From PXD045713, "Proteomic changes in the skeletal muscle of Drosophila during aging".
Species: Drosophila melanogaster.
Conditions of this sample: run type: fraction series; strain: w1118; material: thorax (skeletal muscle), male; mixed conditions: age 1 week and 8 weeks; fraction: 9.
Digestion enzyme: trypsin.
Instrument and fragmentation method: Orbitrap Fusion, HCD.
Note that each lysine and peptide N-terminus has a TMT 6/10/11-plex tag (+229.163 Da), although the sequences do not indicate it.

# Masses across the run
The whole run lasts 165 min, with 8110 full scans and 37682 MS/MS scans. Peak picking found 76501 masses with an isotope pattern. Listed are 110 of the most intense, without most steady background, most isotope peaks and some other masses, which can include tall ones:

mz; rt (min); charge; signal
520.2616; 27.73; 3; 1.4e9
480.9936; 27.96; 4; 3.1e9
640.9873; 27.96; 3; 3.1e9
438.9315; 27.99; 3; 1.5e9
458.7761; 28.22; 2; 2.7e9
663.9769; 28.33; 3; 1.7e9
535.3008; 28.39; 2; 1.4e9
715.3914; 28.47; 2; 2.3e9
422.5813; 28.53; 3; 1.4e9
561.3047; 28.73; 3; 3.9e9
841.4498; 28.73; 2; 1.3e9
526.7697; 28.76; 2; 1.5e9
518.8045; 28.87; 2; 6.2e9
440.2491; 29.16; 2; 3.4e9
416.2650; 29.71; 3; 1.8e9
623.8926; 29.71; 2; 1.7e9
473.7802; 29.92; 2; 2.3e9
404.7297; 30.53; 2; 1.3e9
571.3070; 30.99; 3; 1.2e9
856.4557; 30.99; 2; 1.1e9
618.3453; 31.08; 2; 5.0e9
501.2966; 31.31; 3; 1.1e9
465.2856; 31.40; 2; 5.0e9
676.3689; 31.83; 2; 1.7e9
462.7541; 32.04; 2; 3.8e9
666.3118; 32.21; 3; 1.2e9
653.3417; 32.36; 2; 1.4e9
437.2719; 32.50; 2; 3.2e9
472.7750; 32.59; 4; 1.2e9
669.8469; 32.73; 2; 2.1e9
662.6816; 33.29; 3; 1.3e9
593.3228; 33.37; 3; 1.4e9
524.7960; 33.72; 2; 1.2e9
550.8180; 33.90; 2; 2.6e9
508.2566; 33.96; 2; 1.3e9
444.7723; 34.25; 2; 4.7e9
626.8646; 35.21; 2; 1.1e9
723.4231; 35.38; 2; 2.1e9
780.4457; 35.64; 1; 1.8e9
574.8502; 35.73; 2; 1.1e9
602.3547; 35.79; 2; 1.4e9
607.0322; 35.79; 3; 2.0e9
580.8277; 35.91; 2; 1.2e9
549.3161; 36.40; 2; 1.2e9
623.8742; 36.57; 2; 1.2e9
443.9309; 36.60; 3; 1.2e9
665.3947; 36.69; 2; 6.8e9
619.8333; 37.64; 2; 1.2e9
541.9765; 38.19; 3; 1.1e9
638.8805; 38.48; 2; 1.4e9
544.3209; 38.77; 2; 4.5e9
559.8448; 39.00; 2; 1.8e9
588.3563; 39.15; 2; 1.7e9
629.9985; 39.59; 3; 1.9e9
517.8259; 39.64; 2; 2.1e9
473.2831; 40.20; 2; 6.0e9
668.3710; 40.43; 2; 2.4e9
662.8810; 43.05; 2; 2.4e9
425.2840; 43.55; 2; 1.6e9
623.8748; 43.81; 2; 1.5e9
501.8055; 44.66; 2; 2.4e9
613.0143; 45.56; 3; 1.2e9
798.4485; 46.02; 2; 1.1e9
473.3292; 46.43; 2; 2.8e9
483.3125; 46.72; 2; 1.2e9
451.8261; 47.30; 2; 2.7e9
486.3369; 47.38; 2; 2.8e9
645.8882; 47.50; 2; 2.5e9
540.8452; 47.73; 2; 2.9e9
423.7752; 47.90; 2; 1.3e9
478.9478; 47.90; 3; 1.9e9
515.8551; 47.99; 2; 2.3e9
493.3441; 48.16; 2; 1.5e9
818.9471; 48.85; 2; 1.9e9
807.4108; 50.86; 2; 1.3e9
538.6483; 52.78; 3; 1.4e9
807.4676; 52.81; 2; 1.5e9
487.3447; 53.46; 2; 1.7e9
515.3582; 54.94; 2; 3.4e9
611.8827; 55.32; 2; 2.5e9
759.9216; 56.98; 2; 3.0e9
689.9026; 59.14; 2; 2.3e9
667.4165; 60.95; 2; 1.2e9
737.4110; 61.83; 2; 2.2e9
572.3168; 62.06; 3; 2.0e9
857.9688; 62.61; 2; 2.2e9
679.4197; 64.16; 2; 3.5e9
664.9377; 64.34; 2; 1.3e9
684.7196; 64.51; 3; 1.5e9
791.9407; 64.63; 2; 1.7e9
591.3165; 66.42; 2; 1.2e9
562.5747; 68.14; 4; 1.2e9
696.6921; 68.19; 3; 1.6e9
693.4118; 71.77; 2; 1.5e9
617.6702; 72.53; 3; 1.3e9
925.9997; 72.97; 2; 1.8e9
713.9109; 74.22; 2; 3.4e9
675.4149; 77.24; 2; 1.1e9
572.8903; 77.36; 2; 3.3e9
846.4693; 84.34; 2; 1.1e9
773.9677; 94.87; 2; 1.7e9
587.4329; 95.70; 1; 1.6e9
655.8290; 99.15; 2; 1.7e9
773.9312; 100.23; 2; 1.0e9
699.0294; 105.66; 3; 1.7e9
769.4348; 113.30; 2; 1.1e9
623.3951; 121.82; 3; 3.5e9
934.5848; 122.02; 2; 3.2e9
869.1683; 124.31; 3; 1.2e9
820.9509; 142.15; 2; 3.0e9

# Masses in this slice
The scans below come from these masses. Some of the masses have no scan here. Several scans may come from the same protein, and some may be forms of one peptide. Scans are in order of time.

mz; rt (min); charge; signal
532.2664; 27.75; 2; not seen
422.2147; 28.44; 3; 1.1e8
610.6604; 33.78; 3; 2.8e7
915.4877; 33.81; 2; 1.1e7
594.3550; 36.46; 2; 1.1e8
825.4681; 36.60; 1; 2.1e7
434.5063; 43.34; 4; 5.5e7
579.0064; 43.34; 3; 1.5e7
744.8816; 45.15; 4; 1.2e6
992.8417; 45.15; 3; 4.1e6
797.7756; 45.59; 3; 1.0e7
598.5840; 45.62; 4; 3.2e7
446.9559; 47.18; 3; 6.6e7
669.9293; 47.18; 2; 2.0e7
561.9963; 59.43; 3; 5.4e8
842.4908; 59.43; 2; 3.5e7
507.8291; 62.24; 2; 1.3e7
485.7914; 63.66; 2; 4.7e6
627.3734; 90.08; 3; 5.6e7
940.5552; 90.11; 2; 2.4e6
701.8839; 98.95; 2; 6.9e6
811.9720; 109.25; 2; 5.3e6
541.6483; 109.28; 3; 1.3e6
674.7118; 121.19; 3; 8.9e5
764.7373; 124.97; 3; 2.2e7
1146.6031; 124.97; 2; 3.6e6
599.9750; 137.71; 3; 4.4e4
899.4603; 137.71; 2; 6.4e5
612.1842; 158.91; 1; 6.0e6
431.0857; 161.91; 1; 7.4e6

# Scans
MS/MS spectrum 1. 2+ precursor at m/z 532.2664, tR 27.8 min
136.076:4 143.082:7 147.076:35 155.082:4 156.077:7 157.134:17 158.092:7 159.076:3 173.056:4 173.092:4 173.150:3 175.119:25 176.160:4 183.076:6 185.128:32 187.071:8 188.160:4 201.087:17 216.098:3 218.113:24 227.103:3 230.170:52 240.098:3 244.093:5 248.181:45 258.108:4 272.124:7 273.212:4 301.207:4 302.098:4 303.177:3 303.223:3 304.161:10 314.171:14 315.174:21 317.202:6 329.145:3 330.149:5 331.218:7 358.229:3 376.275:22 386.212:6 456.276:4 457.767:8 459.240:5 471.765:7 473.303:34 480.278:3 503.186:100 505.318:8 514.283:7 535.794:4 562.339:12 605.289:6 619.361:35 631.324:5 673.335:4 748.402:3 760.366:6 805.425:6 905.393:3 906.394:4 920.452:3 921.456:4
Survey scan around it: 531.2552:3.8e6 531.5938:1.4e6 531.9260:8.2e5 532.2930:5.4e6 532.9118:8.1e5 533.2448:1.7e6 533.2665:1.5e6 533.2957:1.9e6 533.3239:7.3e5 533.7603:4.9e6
Best match: NDTAEER, low, 55%
Fragment ions: 230.170 = cleaved tag, 175.119 = y1, 304.161 = y2, 158.092 = y1-NH3, 760.366 = b5, 605.289 = y5, 459.240 = b2, 631.324 = b4

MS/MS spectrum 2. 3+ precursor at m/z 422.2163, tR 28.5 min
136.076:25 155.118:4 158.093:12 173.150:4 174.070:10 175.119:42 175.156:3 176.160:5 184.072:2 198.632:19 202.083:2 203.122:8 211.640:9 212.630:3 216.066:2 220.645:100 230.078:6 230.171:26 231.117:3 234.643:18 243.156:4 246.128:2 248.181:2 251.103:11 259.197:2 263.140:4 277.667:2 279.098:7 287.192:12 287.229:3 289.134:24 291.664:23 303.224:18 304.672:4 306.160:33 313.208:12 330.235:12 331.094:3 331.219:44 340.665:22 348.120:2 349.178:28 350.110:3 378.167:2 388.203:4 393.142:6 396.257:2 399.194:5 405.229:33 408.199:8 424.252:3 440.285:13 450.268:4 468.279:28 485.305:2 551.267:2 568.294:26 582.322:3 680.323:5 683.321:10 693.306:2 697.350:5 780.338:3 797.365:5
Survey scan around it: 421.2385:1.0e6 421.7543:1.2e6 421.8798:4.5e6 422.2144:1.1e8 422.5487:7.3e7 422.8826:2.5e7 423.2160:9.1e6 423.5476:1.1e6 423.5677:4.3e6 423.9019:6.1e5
Best match: THNDYVMR, very high, 99%
Fragment ions: 331.219 = b1, 175.119 = y1, 306.160 = y2, 405.229 = y3, 349.178 = b4(2+), 468.279 = b2, 568.294 = y4, 230.171 = cleaved tag, 136.076 = Imm-Y, 289.134 = y2-NH3, 291.664 = b3(2+), 340.665 = b4-NH3(2+), 303.224 = a1, 234.643 = b2(2+), 440.285 = a2, 158.093 = y1-NH3, 251.103 = internal-DY-CO, 683.321 = y5, 203.122 = internal-VM-CO, 279.098 = internal-DY, 230.078 = internal-ND, 393.142 = internal-NDY, 680.323 = b4-NH3, 797.365 = y6, 697.350 = b4, 450.268 = b2-H2O, 388.203 = y3-NH3, 263.140 = internal-YV, 780.338 = y6-NH3, 231.117 = internal-VM, 582.322 = b3, 202.083 = internal-ND-CO, 551.267 = y4-NH3, 378.167 = internal-DYV

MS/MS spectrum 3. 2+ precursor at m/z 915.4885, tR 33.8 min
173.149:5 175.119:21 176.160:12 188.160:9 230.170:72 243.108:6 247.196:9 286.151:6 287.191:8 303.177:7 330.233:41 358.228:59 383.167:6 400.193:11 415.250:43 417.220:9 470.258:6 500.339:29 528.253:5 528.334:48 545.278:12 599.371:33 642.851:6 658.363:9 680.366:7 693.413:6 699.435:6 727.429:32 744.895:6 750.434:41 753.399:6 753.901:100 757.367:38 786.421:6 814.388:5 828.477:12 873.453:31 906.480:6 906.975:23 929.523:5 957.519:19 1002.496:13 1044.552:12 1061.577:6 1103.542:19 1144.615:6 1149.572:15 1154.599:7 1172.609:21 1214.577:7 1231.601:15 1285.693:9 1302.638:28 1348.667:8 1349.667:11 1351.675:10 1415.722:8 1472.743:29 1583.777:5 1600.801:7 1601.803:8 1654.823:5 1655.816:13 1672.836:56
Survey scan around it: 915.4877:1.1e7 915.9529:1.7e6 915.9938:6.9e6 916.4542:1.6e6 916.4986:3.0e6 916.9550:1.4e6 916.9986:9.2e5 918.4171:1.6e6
Best match: QGLAQTESQIQNQR, very high, 99%
Fragment ions: 230.170 = cleaved tag, 358.228 = b1, 528.334 = b3, 415.250 = b2, 330.233 = a1, 599.371 = b4, 727.429 = b5, 873.453 = y7, 500.339 = a3, 1472.743 = y13, 1302.638 = y11, 906.975 = parent-NH3(2+), 175.119 = y1, 1172.609 = b9, 957.519 = b7, 1103.542 = y9, 1231.601 = y10, 1002.496 = y8, 1044.552 = b8, 828.477 = b6, 545.278 = y4, 400.193 = y3-NH3, 417.220 = y3, 1285.693 = b10, 658.363 = y5, 1415.722 = y12, 303.177 = y2, 1214.577 = y10-NH3, 1154.599 = b9-H2O, 786.421 = y6, 243.108 = internal-QN, 286.151 = y2-NH3, 1144.615 = a9, 699.435 = a5, 906.480 = parent-H2O(2+), 929.523 = a7, 528.253 = y4-NH3

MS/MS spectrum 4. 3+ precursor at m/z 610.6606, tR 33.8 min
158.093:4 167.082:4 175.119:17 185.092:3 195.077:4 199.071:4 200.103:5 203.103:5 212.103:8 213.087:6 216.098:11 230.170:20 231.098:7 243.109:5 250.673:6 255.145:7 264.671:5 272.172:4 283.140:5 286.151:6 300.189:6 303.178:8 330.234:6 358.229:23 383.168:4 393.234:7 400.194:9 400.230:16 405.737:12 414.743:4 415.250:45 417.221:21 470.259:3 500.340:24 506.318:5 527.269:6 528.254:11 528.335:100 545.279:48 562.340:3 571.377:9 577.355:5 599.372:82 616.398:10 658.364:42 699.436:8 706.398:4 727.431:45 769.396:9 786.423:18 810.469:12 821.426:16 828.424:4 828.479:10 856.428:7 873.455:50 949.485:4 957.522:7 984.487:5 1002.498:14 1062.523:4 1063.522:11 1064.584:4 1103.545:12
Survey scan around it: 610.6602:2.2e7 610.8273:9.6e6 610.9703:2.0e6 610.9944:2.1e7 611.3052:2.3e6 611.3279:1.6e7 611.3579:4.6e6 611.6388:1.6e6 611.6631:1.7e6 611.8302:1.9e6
Same neutral mass as scan 3, in a different charge state and at about the same time. Shared peaks include that scan's y2, y3, y4, y5, y6, y7, y8 and y9.
Best match: QGLAQTESQIQNQR, very high, 99%
Fragment ions: 528.335 = b3, 599.372 = b4, 873.455 = y7, 545.279 = y4, 727.431 = b5, 415.250 = b2, 658.364 = y5, 500.340 = a3, 358.229 = b1, 417.221 = y3, 230.170 = cleaved tag, 786.423 = y6, 175.119 = y1, 1002.498 = y8, 810.469 = b6-H2O, 1103.545 = y9, 528.254 = y4-NH3, 216.098 = internal-SQ, 828.479 = b6, 769.396 = y6-NH3, 400.194 = y3-NH3, 571.377 = a4, 303.178 = y2, 699.436 = a5, 231.098 = internal-TE, 957.522 = b7, 856.428 = y7-NH3, 213.087 = internal-TE-H2O, 286.151 = y2-NH3, 330.234 = a1, 527.269 = y4-H2O, 200.103 = internal-AQ, 203.103 = internal-TE-CO, 984.487 = y8-H2O, 243.109 = internal-QN, 158.093 = y1-NH3

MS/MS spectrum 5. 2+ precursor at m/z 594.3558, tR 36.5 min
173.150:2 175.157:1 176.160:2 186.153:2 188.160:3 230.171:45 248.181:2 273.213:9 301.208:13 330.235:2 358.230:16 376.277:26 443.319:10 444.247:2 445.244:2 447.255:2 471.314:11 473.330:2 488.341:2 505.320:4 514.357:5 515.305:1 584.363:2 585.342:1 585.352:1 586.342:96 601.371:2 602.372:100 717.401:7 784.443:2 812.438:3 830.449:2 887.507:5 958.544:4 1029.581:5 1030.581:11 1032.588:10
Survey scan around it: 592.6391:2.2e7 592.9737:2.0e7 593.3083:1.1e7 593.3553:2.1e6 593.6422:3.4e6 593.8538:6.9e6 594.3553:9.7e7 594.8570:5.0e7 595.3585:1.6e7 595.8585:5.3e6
Best match: AGIDPEK, very high, 99%
Fragment ions: 602.372 = y3, 586.342 = b4, 230.171 = cleaved tag, 376.277 = y1, 358.230 = b2, 301.208 = b1, 471.314 = b3, 443.319 = a3, 273.213 = a1, 717.401 = y4, 887.507 = y6, 505.320 = y2, 812.438 = b6, 584.363 = y3-H2O, 330.235 = a2, 784.443 = a6, 585.352 = parent-H2O(2+), 585.342 = y3-NH3

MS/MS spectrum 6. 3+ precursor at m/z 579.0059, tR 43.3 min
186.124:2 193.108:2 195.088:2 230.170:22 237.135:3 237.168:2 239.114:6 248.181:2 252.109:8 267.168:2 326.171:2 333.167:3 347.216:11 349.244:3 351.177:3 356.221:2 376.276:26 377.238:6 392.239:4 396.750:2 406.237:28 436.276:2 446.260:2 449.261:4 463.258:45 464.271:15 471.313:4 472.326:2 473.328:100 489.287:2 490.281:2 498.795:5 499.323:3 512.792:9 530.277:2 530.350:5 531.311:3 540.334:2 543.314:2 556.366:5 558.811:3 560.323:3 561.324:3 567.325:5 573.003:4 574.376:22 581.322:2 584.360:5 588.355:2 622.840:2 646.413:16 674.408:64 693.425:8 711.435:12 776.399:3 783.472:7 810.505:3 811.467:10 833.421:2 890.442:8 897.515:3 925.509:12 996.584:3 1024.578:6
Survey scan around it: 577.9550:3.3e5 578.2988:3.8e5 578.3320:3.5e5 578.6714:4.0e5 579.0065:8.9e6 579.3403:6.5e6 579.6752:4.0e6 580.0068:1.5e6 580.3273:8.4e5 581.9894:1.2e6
Best match: FSPLHNVHTPK, very high, 99%
Fragment ions: 473.328 = y2, 674.408 = b4, 463.258 = b6(2+), 406.237 = b5(2+), 376.276 = y1, 230.170 = cleaved tag, 574.376 = y3, 646.413 = a4, 464.271 = b2, 925.509 = b6, 711.435 = y4, 347.216 = y4-H2O(2+), 811.467 = b5, 512.792 = b7(2+), 693.425 = y4-H2O, 252.109 = internal-HN, 783.472 = a5, 377.238 = b1, 239.114 = internal-HT, 1024.578 = b7, 556.366 = y3-H2O, 573.003 = parent-H2O(3+), 351.177 = internal-HNV, 237.135 = internal-VH, 531.311 = y7(2+), 996.584 = a7, 897.515 = a6, 810.505 = y5, 561.324 = b3, 349.244 = a1, 581.322 = b8(2+), 436.276 = a2, 446.260 = b2-H2O, 356.221 = y4(2+), 622.840 = b9-H2O(2+), 237.168 = y2(2+), 543.314 = b3-H2O, 396.750 = y5-H2O(2+)

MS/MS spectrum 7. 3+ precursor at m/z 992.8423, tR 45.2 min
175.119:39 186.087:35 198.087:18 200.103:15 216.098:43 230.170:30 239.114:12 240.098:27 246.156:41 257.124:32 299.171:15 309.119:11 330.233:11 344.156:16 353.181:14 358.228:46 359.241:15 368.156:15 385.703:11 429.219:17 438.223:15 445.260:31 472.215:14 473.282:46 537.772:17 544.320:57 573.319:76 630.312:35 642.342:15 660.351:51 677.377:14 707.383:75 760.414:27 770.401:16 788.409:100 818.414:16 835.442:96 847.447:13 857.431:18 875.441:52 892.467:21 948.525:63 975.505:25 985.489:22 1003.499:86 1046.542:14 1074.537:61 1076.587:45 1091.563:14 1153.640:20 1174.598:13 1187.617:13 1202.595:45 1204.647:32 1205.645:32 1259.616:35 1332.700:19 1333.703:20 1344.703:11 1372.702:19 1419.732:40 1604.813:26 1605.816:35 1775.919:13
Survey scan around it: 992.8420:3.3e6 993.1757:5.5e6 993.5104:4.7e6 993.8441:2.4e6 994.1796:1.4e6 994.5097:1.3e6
Best match: QSQSQSQAQGLGQSQQQIQYANIAR, very high, 99%
Fragment ions: 788.409 = b5, 835.442 = y7, 1003.499 = b7, 573.319 = b3, 707.383 = y6, 948.525 = y8, 1074.537 = b8, 544.320 = y5, 875.441 = b6, 660.351 = b4, 358.228 = b1, 473.282 = y4, 1076.587 = y9, 1202.595 = b9, 216.098 = internal-SQ, 246.156 = y2, 1419.732 = y12, 175.119 = y1, 1259.616 = b10, 1605.816 = y14 isotope, 186.087 = internal-QG, 1205.645 = y10 isotope, 1204.647 = y10, 257.124 = internal-QQ, 445.260 = b2, 230.170 = cleaved tag, 760.414 = a5, 1604.813 = y14, 975.505 = a7, 985.489 = b7-H2O, 1333.703 = y11 isotope, 1372.702 = b11, 1332.700 = y11, 198.087 = internal-SQ-H2O, 857.431 = b6-H2O, 344.156 = internal-QSQ, 818.414 = y7-NH3, 770.401 = b5-H2O, 359.241 = y3, 299.171 = internal-QGL, 200.103 = internal-QA, 642.342 = b4-H2O, 472.215 = internal-QSQQ, 1046.542 = a8, 847.447 = a6, 1187.617 = y10-NH3, 1174.598 = a9, 1344.703 = a11, 330.233 = a1

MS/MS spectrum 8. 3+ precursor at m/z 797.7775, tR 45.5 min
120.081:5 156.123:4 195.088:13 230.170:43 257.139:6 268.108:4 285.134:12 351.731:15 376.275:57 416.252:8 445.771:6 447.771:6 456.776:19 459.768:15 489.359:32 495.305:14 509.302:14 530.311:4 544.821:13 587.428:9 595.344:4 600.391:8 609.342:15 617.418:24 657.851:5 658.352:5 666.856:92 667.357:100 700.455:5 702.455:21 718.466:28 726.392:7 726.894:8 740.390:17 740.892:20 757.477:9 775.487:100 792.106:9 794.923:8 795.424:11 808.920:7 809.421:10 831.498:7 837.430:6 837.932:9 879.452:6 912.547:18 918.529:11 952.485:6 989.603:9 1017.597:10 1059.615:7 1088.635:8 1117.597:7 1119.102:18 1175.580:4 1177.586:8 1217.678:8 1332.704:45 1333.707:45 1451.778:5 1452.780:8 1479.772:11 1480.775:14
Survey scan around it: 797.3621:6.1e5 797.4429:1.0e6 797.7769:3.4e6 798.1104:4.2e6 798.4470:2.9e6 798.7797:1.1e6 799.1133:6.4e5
Best match: KDESVAEDFHGTQIK, very high, 99%
Fragment ions: 775.487 = y5, 667.357 = b8(2+) isotope, 666.856 = b8(2+), 376.275 = y1, 1332.704 = b8, 1333.707 = b8 isotope, 230.170 = cleaved tag, 489.359 = y2, 718.466 = y4, 617.418 = y3, 702.455 = b2, 740.892 = b9(2+) isotope, 456.776 = y6(2+), 912.547 = y6, 740.390 = b9(2+), 351.731 = b2(2+), 459.768 = b4(2+), 609.342 = b7(2+), 1480.775 = b9 isotope, 509.302 = b5(2+), 195.088 = internal-HG, 544.821 = b6(2+), 285.134 = internal-FH, 1479.772 = b9, 918.529 = b4, 809.421 = b10(2+) isotope, 1017.597 = b5, 792.106 = parent-NH3(3+), 587.428 = b1, 837.932 = b11(2+) isotope, 757.477 = y5-H2O, 989.603 = a5, 1217.678 = b7, 600.391 = y3-NH3, 416.252 = b3(2+), 1088.635 = b6, 1452.780 = a9 isotope, 1059.615 = y7, 831.498 = b3, 808.920 = b10(2+), 447.771 = y6-H2O(2+), 257.139 = internal-FH-CO, 837.430 = b11(2+), 658.352 = b8-H2O(2+) isotope, 657.851 = b8-H2O(2+), 120.081 = Imm-F, 700.455 = y4-H2O, 1451.778 = a9, 530.311 = y7(2+)

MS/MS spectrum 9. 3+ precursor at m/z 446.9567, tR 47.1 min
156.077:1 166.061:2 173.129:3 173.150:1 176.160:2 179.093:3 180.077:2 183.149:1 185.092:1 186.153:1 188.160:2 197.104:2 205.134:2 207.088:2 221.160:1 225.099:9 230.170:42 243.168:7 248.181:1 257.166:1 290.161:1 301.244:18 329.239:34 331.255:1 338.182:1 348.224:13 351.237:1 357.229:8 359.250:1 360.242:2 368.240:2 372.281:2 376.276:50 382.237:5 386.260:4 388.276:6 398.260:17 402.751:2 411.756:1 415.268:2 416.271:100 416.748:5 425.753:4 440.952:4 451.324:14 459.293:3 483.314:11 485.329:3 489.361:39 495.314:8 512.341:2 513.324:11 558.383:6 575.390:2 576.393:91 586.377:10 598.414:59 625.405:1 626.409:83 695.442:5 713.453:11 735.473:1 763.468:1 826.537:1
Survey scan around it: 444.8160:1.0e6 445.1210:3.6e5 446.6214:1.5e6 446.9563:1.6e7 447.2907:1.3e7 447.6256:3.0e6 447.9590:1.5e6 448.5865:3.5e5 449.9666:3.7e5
Best match: VSPLHSLK, very high, 99%
Fragment ions: 416.271 = b2, 576.393 = y3, 626.409 = b4, 598.414 = a4, 376.276 = y1, 230.170 = cleaved tag, 489.361 = y2, 329.239 = b1, 301.244 = a1, 398.260 = b2-H2O, 348.224 = y4-H2O(2+), 513.324 = b3, 713.453 = y4, 225.099 = internal-HS, 495.314 = b3-H2O, 357.229 = y4(2+), 388.276 = a2, 558.383 = y3-H2O, 382.237 = b5(2+), 695.442 = y4-H2O, 416.748 = b6-H2O(2+), 440.952 = parent-H2O(3+), 425.753 = b6(2+), 485.329 = a3, 207.088 = internal-HS-H2O, 197.104 = internal-HS-CO, 359.250 = y1-NH3, 826.537 = y5, 735.473 = a5, 338.182 = internal-LHS, 185.092 = internal-SP, 763.468 = b5

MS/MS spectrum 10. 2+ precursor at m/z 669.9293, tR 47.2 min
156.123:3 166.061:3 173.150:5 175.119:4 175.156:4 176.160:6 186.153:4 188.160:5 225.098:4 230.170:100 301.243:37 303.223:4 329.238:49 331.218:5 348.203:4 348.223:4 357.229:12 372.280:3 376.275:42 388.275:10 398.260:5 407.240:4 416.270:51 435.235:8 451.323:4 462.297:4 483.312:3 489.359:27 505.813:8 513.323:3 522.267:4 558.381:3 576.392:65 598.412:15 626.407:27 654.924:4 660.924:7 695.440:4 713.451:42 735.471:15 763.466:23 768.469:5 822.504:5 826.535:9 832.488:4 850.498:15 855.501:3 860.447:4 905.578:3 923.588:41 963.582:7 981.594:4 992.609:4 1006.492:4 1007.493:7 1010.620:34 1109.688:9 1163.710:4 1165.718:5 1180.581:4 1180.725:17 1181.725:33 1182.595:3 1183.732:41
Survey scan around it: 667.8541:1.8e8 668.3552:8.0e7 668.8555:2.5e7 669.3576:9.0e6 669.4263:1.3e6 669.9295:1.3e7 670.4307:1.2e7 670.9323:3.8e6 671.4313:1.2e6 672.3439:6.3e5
Same neutral mass as scan 9, at another charge and at about the same time. The peaks in common include that scan's b4, b5, y1, y2, y3, y4, y4(2+) and y5.
Best match: VSPLHSLK, very high, 99%
Fragment ions: 230.170 = cleaved tag, 576.392 = y3, 416.270 = b2, 329.238 = b1, 376.275 = y1, 713.451 = y4, 923.588 = y6, 301.243 = a1, 1010.620 = y7, 489.359 = y2, 626.407 = b4, 763.466 = b5, 598.412 = a4, 850.498 = b6, 735.471 = a5, 357.229 = y4(2+), 388.275 = a2, 826.535 = y5, 435.235 = internal-SPLH, 505.813 = y7(2+), 963.582 = b7, 660.924 = parent-H2O(2+), 822.504 = a6, 398.260 = b2-H2O, 832.488 = b6-H2O, 462.297 = y6(2+), 348.223 = y4-H2O(2+), 225.098 = internal-HS, 695.440 = y4-H2O, 348.203 = internal-PLH, 992.609 = y7-H2O, 513.323 = b3, 558.381 = y3-H2O, 905.578 = y6-H2O

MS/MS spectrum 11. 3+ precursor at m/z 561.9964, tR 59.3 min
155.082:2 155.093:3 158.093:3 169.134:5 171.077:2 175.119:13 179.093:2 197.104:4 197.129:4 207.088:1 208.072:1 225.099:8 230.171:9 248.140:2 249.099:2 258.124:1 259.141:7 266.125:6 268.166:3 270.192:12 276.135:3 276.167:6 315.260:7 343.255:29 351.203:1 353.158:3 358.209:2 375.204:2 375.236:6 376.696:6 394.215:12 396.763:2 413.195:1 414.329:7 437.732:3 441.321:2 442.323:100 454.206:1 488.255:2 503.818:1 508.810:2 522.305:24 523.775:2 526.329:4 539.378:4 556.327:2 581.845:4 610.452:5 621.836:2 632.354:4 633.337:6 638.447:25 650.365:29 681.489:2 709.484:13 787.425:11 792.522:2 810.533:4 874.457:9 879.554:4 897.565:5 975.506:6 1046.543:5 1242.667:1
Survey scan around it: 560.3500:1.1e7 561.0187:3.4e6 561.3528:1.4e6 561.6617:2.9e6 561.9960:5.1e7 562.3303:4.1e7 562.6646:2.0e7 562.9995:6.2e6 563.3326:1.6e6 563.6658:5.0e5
Best match: LVPVATSHQFVTR, very high, 99%
Fragment ions: 442.323 = b2, 650.365 = y5, 343.255 = b1, 638.447 = b4, 522.305 = y4, 175.119 = y1, 709.484 = b5, 394.215 = y6(2+), 787.425 = y6, 230.171 = cleaved tag, 874.457 = y7, 225.099 = internal-SH, 414.329 = a2, 259.141 = y2-NH3, 315.260 = a1, 375.236 = y3, 633.337 = y5-NH3, 975.506 = y8, 266.125 = internal-HQ, 276.167 = y2, 610.452 = a4, 1046.543 = y9, 169.134 = internal-VP-CO, 897.565 = b7, 810.533 = b6, 632.354 = y5-H2O, 197.129 = internal-VP, 879.554 = b7-H2O, 581.845 = b9(2+), 197.104 = internal-SH-CO, 539.378 = b3, 437.732 = y7(2+), 353.158 = internal-SHQ, 276.135 = internal-QF, 158.093 = y1-NH3, 268.166 = internal-PVA, 792.522 = b6-H2O, 681.489 = a5, 375.204 = internal-QFV, 248.140 = internal-QF-CO, 621.836 = y11(2+), 488.255 = y8(2+), 556.327 = parent-NH3(3+), 523.775 = y9(2+), 358.209 = y3-NH3, 508.810 = b8-H2O(2+), 413.195 = internal-HQF, 1242.667 = y11, 207.088 = internal-SH-H2O, 454.206 = internal-TSHQ

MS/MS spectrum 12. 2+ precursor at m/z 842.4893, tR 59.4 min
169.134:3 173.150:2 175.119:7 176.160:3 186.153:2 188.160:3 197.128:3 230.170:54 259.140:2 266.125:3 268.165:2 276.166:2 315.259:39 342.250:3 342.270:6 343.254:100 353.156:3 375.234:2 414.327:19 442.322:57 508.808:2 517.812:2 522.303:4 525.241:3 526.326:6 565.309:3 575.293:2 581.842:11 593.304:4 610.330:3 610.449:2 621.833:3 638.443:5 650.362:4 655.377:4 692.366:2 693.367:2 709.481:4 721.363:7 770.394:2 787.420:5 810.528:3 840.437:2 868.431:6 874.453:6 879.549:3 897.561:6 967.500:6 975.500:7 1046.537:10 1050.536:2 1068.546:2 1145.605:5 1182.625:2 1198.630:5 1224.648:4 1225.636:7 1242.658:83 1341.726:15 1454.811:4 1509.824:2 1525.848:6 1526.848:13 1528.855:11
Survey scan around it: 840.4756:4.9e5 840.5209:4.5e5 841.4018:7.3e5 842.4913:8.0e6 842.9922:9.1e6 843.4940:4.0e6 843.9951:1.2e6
The same neutral mass as scan 11, at another charge and at about the same time. Recurring here: scan 11's y4, y5, y6, y7, y8, y9, y11 and y11(2+).
Best match: LVPVATSHQFVTR, very high, 99%
Fragment ions: 343.254 = b1, 1242.658 = y11, 442.322 = b2, 230.170 = cleaved tag, 315.259 = a1, 414.327 = a2, 1341.726 = y12, 581.842 = b9(2+), 1046.537 = y9, 1225.636 = y11-NH3, 175.119 = y1, 975.500 = y8, 897.561 = b7, 874.453 = y7, 787.420 = y6, 638.443 = b4, 1145.605 = y10, 1224.648 = y11-H2O, 593.304 = internal-PVATSH, 650.362 = y5, 522.303 = y4, 655.377 = b10(2+), 709.481 = b5, 810.528 = b6, 169.134 = internal-VP-CO, 266.125 = internal-HQ, 879.549 = b7-H2O, 621.833 = y11(2+), 353.156 = internal-SHQ, 197.128 = internal-VP, 276.166 = y2, 517.812 = b8(2+), 770.394 = y6-NH3, 268.165 = internal-PVA, 508.808 = b8-H2O(2+), 375.234 = y3, 610.449 = a4, 259.140 = y2-NH3

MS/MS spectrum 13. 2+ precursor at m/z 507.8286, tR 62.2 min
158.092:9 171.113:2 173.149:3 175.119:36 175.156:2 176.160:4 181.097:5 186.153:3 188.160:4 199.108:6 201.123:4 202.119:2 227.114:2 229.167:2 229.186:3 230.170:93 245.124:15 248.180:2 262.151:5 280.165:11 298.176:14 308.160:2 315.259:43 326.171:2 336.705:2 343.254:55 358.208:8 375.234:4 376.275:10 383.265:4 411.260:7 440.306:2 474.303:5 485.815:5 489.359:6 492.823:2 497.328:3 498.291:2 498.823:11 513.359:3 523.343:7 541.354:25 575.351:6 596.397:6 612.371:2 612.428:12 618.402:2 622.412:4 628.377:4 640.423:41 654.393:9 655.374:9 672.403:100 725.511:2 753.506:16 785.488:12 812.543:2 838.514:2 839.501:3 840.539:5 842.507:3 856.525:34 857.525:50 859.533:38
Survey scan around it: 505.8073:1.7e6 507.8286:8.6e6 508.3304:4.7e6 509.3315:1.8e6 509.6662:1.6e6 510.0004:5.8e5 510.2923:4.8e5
Best match: LPTVLSR, very high, 99%
Fragment ions: 672.403 = y6, 230.170 = cleaved tag, 343.254 = b1, 315.259 = a1, 640.423 = b4, 175.119 = y1, 541.354 = b3, 753.506 = b5, 245.124 = y2-NH3, 298.176 = internal-PTV, 612.428 = a4, 498.823 = parent-H2O(2+), 280.165 = internal-PTV-H2O, 158.092 = y1-NH3, 654.393 = y6-H2O, 655.374 = y6-NH3, 358.208 = y3-NH3, 523.343 = b3-H2O, 411.260 = internal-PTVL, 199.108 = internal-PT, 575.351 = y5, 262.151 = y2, 181.097 = internal-PT-H2O, 474.303 = y4, 840.539 = b6, 622.412 = b4-H2O, 375.234 = y3, 201.123 = internal-TV, 513.359 = a3, 725.511 = a5, 498.291 = internal-PTVLS, 171.113 = internal-PT-CO, 336.705 = y6(2+), 440.306 = b2, 812.543 = a6

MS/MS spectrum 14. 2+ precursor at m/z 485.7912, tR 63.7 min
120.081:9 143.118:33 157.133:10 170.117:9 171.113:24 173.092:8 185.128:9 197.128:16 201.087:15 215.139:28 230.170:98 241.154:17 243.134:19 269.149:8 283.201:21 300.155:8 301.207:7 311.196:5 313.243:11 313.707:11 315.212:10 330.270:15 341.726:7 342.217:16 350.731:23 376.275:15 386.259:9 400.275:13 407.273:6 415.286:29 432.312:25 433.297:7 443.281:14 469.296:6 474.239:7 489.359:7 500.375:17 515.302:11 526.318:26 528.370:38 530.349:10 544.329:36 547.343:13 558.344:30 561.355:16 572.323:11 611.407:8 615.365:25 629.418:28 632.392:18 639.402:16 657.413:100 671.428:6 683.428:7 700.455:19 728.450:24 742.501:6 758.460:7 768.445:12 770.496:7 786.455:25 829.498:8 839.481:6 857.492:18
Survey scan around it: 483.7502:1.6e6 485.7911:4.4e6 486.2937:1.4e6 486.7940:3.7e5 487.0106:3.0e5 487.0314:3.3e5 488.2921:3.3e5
Best match: none found

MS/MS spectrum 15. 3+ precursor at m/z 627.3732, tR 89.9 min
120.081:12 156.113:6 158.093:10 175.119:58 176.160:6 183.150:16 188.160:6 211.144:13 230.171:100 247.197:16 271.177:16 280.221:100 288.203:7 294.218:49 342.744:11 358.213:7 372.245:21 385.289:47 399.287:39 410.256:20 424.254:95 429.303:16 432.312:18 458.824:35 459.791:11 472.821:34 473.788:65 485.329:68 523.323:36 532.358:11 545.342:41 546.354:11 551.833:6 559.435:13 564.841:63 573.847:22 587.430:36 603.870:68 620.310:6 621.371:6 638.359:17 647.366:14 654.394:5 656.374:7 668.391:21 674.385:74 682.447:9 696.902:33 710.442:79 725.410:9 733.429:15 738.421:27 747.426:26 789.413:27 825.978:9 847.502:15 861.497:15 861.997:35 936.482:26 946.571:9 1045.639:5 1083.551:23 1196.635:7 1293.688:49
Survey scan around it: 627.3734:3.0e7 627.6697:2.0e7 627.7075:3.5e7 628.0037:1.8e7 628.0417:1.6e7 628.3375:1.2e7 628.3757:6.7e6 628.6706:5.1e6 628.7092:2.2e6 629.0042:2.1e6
Best match: KPLFFDEGTVLR, very high, 99%
Fragment ions: 230.171 = cleaved tag, 674.385 = y6, 603.870 = b6(2+), 175.119 = y1, 294.218 = b1(2+), 1293.688 = y11, 545.342 = y5, 399.287 = b3(2+), 587.430 = b1, 472.821 = b4(2+), 696.902 = b8(2+), 738.421 = b9-H2O(2+), 789.413 = y7, 936.482 = y8, 747.426 = b9(2+), 1083.551 = y9, 668.391 = b7(2+), 271.177 = y2-NH3, 183.150 = internal-PL-CO, 211.144 = internal-PL, 559.435 = a1, 120.081 = Imm-F, 546.354 = b5(2+), 342.744 = b2(2+), 158.093 = y1-NH3, 656.374 = y6-H2O, 1196.635 = y10, 288.203 = y2, 358.213 = internal-PLF, 620.310 = internal-PLFFD, 621.371 = parent-H2O(3+)

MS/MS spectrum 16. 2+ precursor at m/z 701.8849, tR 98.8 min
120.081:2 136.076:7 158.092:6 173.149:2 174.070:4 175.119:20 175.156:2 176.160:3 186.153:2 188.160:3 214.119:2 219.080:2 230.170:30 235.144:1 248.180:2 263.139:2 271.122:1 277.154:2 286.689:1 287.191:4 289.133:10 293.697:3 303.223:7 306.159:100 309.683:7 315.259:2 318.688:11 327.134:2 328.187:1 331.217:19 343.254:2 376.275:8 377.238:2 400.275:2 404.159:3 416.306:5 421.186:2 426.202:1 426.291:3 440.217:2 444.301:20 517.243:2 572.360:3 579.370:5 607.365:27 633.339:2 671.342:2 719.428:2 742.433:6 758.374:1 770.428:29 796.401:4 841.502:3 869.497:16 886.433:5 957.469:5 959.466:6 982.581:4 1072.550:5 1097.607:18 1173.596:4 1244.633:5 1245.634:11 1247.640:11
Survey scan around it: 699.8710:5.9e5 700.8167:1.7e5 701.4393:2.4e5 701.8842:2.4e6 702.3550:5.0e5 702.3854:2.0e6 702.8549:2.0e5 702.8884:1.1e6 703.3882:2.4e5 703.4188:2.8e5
Best match: TLYYVLDMR, very high, 99%
Fragment ions: 306.159 = y2, 230.170 = cleaved tag, 770.428 = b4, 607.365 = b3, 175.119 = y1, 444.301 = b2, 331.217 = b1, 1097.607 = b7, 869.497 = b5, 289.133 = y2-NH3, 136.076 = Imm-Y, 303.223 = a1, 959.466 = y7, 742.433 = a4, 158.092 = y1-NH3, 579.370 = a3, 416.306 = a2, 1072.550 = y8, 796.401 = y6, 982.581 = b6, 404.159 = y3-NH3, 426.291 = b2-H2O, 841.502 = a5, 421.186 = y3, 440.217 = internal-LYY, 327.134 = internal-YY, 633.339 = y5, 277.154 = internal-LY, 263.139 = internal-YV, 517.243 = y4-NH3, 235.144 = internal-YV-CO, 426.202 = internal-YYV, 328.187 = internal-VLD

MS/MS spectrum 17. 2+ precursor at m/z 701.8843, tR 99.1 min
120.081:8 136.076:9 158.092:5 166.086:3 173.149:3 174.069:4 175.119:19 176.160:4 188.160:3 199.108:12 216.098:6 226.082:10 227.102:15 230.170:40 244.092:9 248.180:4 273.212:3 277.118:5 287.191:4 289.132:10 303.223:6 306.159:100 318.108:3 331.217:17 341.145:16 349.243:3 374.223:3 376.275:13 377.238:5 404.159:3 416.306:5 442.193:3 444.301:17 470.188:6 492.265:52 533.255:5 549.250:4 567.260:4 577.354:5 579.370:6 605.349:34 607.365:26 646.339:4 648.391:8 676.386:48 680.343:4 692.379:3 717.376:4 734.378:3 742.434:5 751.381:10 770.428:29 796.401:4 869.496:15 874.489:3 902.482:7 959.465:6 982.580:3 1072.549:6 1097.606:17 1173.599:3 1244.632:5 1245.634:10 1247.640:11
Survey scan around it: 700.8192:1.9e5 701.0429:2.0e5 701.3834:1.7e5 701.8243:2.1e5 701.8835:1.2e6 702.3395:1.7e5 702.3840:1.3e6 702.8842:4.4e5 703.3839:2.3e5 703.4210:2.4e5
Same precursor as scan 16 and at about the same time. Shared peaks include that scan's b5, b6, b7, y1, y2, y6, y7 and y8.
Best match: TLYYVLDMR, very high, 99%
Fragment ions: 306.159 = y2, 230.170 = cleaved tag, 770.428 = b4, 607.365 = b3, 175.119 = y1, 1097.606 = b7, 331.217 = b1, 444.301 = b2, 869.496 = b5, 289.132 = y2-NH3, 136.076 = Imm-Y, 303.223 = a1, 959.465 = y7, 579.370 = a3, 1072.549 = y8, 416.306 = a2, 742.434 = a4, 158.092 = y1-NH3, 796.401 = y6, 982.580 = b6, 404.159 = y3-NH3

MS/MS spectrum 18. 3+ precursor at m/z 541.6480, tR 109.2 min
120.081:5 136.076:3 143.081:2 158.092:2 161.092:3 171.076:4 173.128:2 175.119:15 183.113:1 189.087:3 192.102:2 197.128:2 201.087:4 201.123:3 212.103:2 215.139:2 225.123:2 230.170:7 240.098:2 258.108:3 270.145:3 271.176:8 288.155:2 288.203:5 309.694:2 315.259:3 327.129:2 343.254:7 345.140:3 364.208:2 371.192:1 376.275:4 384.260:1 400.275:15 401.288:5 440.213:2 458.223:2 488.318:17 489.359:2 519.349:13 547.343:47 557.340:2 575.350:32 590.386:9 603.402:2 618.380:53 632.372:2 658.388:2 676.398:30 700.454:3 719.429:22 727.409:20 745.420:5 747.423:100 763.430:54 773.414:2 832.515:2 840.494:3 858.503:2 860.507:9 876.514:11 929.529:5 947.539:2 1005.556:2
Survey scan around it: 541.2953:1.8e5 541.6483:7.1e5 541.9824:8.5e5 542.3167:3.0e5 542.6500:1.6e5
Best match: LGFAELSTSSILR, very high, 99%
Fragment ions: 747.423 = b5, 763.430 = y7, 618.380 = b4, 547.343 = b3, 575.350 = y5, 676.398 = y6, 719.429 = a5, 488.318 = y4, 175.119 = y1, 400.275 = b2, 519.349 = a3, 876.514 = y8, 590.386 = a4, 860.507 = b6, 271.176 = y2-NH3, 343.254 = b1, 230.170 = cleaved tag, 288.203 = y2, 745.420 = y7-H2O, 401.288 = y3, 929.529 = b7-H2O, 120.081 = Imm-F, 171.076 = internal-ST-H2O, 201.087 = internal-AE, 315.259 = a1, 189.087 = internal-ST, 161.092 = internal-ST-CO, 270.145 = internal-SSI-H2O, 201.123 = internal-LS, 832.515 = a6, 557.340 = y5-H2O, 658.388 = y6-H2O, 858.503 = y8-H2O, 288.155 = internal-SSI, 158.092 = y1-NH3, 947.539 = b7, 173.128 = internal-LS-CO, 1005.556 = y9, 183.113 = internal-LS-H2O, 384.260 = y3-NH3

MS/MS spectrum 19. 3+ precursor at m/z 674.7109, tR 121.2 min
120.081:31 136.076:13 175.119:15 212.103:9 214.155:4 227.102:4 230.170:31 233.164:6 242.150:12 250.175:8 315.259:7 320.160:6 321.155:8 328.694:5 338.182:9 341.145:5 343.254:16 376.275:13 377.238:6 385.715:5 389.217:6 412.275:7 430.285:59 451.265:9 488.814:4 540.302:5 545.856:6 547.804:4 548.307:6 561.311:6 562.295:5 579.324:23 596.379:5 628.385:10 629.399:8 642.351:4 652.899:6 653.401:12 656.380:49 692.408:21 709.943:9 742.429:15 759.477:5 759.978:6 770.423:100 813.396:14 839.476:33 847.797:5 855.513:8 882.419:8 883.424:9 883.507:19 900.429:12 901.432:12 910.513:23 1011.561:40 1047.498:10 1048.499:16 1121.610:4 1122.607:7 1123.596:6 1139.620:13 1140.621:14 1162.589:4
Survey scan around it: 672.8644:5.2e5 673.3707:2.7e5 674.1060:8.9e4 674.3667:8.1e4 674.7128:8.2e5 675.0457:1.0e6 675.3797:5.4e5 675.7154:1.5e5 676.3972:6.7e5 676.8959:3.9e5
Best match: LSPENLQTAFIQIYR, very high, 99%
Fragment ions: 770.423 = b5, 430.285 = b2, 656.380 = b4, 1011.561 = b7, 839.476 = y6, 230.170 = cleaved tag, 120.081 = Imm-F, 910.513 = y7, 579.324 = y4, 692.408 = y5, 883.507 = b6, 343.254 = b1, 742.429 = a5, 175.119 = y1, 1140.621 = y9 isotope, 136.076 = Imm-Y, 1139.620 = y9, 242.150 = internal-LQ, 628.385 = a4, 338.182 = y2, 451.265 = y3, 321.155 = y2-NH3, 855.513 = a6, 412.275 = b2-H2O, 315.259 = a1, 561.311 = y9-H2O(2+), 389.217 = internal-FIQ, 320.160 = internal-TAF, 341.145 = internal-PEN, 562.295 = y4-NH3, 1121.610 = y9-H2O, 214.155 = internal-LQ-CO, 227.102 = internal-PE

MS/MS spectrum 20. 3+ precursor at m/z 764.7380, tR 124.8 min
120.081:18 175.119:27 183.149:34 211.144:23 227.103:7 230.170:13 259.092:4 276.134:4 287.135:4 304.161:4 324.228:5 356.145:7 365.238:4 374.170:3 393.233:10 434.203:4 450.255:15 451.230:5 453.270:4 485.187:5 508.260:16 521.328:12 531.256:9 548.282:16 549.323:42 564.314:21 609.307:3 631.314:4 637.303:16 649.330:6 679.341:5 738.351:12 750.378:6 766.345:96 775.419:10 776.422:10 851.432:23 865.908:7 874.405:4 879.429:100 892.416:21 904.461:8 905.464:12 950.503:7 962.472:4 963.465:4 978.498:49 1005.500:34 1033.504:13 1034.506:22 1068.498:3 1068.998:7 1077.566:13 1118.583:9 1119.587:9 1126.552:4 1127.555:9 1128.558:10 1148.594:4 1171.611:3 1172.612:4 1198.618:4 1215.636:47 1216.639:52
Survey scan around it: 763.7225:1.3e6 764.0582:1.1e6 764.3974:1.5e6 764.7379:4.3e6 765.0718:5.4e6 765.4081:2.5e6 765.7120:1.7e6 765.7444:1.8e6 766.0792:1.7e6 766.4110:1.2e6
Best match: YDEELVVPIIENTPFER, very high, 99%
Fragment ions: 879.429 = b5, 766.345 = b4, 1216.639 = y10 isotope, 978.498 = b6, 1215.636 = y10, 1005.500 = y8, 183.149 = internal-PI-CO, 175.119 = y1, 211.144 = internal-PI, 851.432 = a5, 892.416 = y7, 120.081 = Imm-F, 548.282 = y4, 508.260 = b2, 637.303 = b3, 1077.566 = b7, 230.170 = cleaved tag, 738.351 = a4, 393.233 = b1, 531.256 = y4-NH3, 1119.587 = y9 isotope, 1118.583 = y9, 950.503 = a6, 649.330 = y5, 451.230 = y3, 324.228 = internal-PII, 874.405 = y7-H2O, 1198.618 = y10-NH3, 304.161 = y2, 287.135 = y2-NH3, 365.238 = a1, 434.203 = y3-NH3, 631.314 = y5-H2O, 259.092 = internal-EE, 453.270 = internal-PIIE, 609.307 = a3, 374.170 = internal-PFE

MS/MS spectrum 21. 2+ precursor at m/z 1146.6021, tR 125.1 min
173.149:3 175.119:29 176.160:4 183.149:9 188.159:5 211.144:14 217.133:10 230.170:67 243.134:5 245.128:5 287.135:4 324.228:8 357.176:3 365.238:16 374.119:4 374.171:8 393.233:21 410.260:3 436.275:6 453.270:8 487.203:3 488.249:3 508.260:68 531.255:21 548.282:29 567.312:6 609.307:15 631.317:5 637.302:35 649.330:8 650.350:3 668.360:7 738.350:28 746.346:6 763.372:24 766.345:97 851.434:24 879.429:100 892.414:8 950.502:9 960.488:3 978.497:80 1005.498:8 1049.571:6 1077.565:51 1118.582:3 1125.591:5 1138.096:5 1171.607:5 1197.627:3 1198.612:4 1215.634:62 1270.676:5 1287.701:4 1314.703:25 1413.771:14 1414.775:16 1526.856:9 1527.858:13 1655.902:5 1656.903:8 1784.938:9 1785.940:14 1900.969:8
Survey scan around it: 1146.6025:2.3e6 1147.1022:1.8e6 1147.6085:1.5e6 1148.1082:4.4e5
The same neutral mass as scan 20, at another charge and at about the same time. The peaks in common include that scan's b7, y1, y4, y5, y7, y8, y9 and y10.
Best match: YDEELVVPIIENTPFER, very high, 99%
Fragment ions: 879.429 = b5, 766.345 = b4, 978.497 = b6, 508.260 = b2, 230.170 = cleaved tag, 1215.634 = y10, 1077.565 = b7, 637.302 = b3, 175.119 = y1, 548.282 = y4, 738.350 = a4, 1314.703 = y11, 763.372 = y6, 851.434 = a5, 531.255 = y4-NH3, 393.233 = b1, 1414.775 = y12 isotope, 365.238 = a1, 609.307 = a3, 211.144 = internal-PI, 1413.771 = y12, 1785.940 = y15 isotope, 1527.858 = y13 isotope, 217.133 = internal-PF-CO, 950.502 = a6, 183.149 = internal-PI-CO, 1526.856 = y13, 1784.938 = y15, 453.270 = internal-PIIE, 649.330 = y5, 1005.498 = y8, 892.414 = y7, 374.171 = internal-PFE, 324.228 = internal-PII, 1656.903 = y14 isotope, 668.360 = internal-PIIENT, 746.346 = y6-NH3, 567.312 = internal-PIIEN, 1049.571 = a7, 245.128 = internal-PF, 243.134 = internal-EL, 1138.096 = parent-NH3(2+), 631.317 = y5-H2O, 1655.902 = y14, 1198.612 = y10-NH3, 374.119 = internal-DEE, 287.135 = y2-NH3, 1287.701 = b9, 487.203 = internal-DEEL, 1118.582 = y9, 357.176 = internal-IEN, 1197.627 = y10-H2O, 960.488 = b6-H2O

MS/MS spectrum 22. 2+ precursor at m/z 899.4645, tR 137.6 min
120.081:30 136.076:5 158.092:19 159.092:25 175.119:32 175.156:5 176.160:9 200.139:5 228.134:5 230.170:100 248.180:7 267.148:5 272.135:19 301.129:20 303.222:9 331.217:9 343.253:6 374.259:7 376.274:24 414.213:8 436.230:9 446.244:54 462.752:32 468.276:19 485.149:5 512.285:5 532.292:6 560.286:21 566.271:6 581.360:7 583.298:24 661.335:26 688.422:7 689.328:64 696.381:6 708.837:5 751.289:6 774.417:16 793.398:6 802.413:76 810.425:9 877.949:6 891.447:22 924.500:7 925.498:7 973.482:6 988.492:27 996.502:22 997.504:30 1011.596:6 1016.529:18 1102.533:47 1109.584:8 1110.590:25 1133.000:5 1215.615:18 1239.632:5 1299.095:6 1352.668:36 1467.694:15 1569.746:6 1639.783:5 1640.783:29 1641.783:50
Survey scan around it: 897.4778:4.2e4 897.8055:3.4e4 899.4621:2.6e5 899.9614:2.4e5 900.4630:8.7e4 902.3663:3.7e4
Best match: TDNEIWNIFFGGR, high, 90%
Fragment ions: 230.170 = cleaved tag, 802.413 = b5, 689.328 = b4, 446.244 = b2, 1102.533 = b7, 1352.668 = y11, 175.119 = y1, 120.081 = Imm-F, 988.492 = b6, 661.335 = a4, 159.092 = Imm-W, 583.298 = y5, 996.502 = y8, 560.286 = b3, 301.129 = internal-WN, 272.135 = y3-NH3, 158.092 = y1-NH3, 1215.615 = b8, 774.417 = a5, 1467.694 = y12, 436.230 = y4, 331.217 = b1, 303.222 = a1, 810.425 = y7, 1109.584 = y9, 414.213 = internal-IWN, 532.292 = a3, 566.271 = y5-NH3, 696.381 = y6, 793.398 = y7-NH3, 228.134 = internal-NI, 200.139 = internal-NI-CO

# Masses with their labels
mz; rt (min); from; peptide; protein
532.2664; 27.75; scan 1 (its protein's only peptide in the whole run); NDTAEER (uncertain); RFeSP, if the peptide is right (rests on one peptide)
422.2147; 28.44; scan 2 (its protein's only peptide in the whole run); THNDYVMR; CG7639 (rests on one peptide)
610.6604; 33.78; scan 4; QGLAQTESQIQNQR; GH11711p (Q9VKT1)
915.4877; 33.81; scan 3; QGLAQTESQIQNQR; GH11711p (Q9VKT1)
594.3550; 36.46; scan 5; AGIDPEK; CG11134
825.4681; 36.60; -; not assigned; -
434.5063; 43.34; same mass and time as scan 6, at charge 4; FSPLHNVHTPK; Prolyl endopeptidase (Q9VKW5)
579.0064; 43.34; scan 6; FSPLHNVHTPK; Prolyl endopeptidase (Q9VKW5)
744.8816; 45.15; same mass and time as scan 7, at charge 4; QSQSQSQAQGLGQSQQQIQYANIAR; GH11711p (Q9VKT1)
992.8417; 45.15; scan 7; QSQSQSQAQGLGQSQQQIQYANIAR; GH11711p (Q9VKT1)
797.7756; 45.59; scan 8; KDESVAEDFHGTQIK; Prolyl endopeptidase (Q9VKW5)
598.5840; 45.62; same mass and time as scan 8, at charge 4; KDESVAEDFHGTQIK; Prolyl endopeptidase (Q9VKW5)
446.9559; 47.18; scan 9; VSPLHSLK; Prolyl endopeptidase (Q9VKW5)
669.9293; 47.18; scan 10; VSPLHSLK; Prolyl endopeptidase (Q9VKW5)
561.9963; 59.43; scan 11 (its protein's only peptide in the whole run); LVPVATSHQFVTR; IP05440p (Q0IGZ1) (rests on one peptide)
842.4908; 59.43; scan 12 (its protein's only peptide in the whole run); LVPVATSHQFVTR; IP05440p (Q0IGZ1) (rests on one peptide)
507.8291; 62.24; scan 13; LPTVLSR; GM12308p (D0IQG9)
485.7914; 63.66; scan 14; not assigned; -
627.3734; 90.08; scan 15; KPLFFDEGTVLR; GM12308p (D0IQG9)
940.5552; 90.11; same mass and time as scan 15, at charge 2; KPLFFDEGTVLR; GM12308p (D0IQG9)
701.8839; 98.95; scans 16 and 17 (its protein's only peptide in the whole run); TLYYVLDMR; LD08826p (Q7JW07) (rests on one peptide)
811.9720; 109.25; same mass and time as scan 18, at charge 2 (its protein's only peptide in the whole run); LGFAELSTSSILR; ldd (rests on one peptide)
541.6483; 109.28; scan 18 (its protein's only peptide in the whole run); LGFAELSTSSILR; ldd (rests on one peptide)
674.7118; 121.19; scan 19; LSPENLQTAFIQIYR; LD44814p (Q8MQQ5)
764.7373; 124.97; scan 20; YDEELVVPIIENTPFER; CG11134
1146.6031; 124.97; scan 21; YDEELVVPIIENTPFER; CG11134
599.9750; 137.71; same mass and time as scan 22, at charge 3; TDNEIWNIFFGGR; Vha100-1
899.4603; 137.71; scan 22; TDNEIWNIFFGGR; Vha100-1
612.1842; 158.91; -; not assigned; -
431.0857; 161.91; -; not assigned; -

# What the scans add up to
- Scans 3, 4 and 7: 2 peptides of GH11711p (CG17093, Q9VKT1). These scans cover residues 117-141 and 238-251 of its 1073 residues.
- Scans 5, 20 and 21: 2 peptides of Probable methylthioribulose-1-phosphate dehydratase (CG11134, Q9VY93). These scans cover residues 145-161 and 217-223 of its 227 residues.
- Scans 6, 8, 9 and 10: 3 peptides of Prolyl endopeptidase (Dmel\CG5355, Q9VKW5). These scans cover residues 55-69, 659-669 and 689-696 of its 756 residues.
- Scans 13 and 15: 2 peptides of GM12308p (CG32549-RA, D0IQG9). These scans cover residues 359-365 and 420-431 of its 715 residues.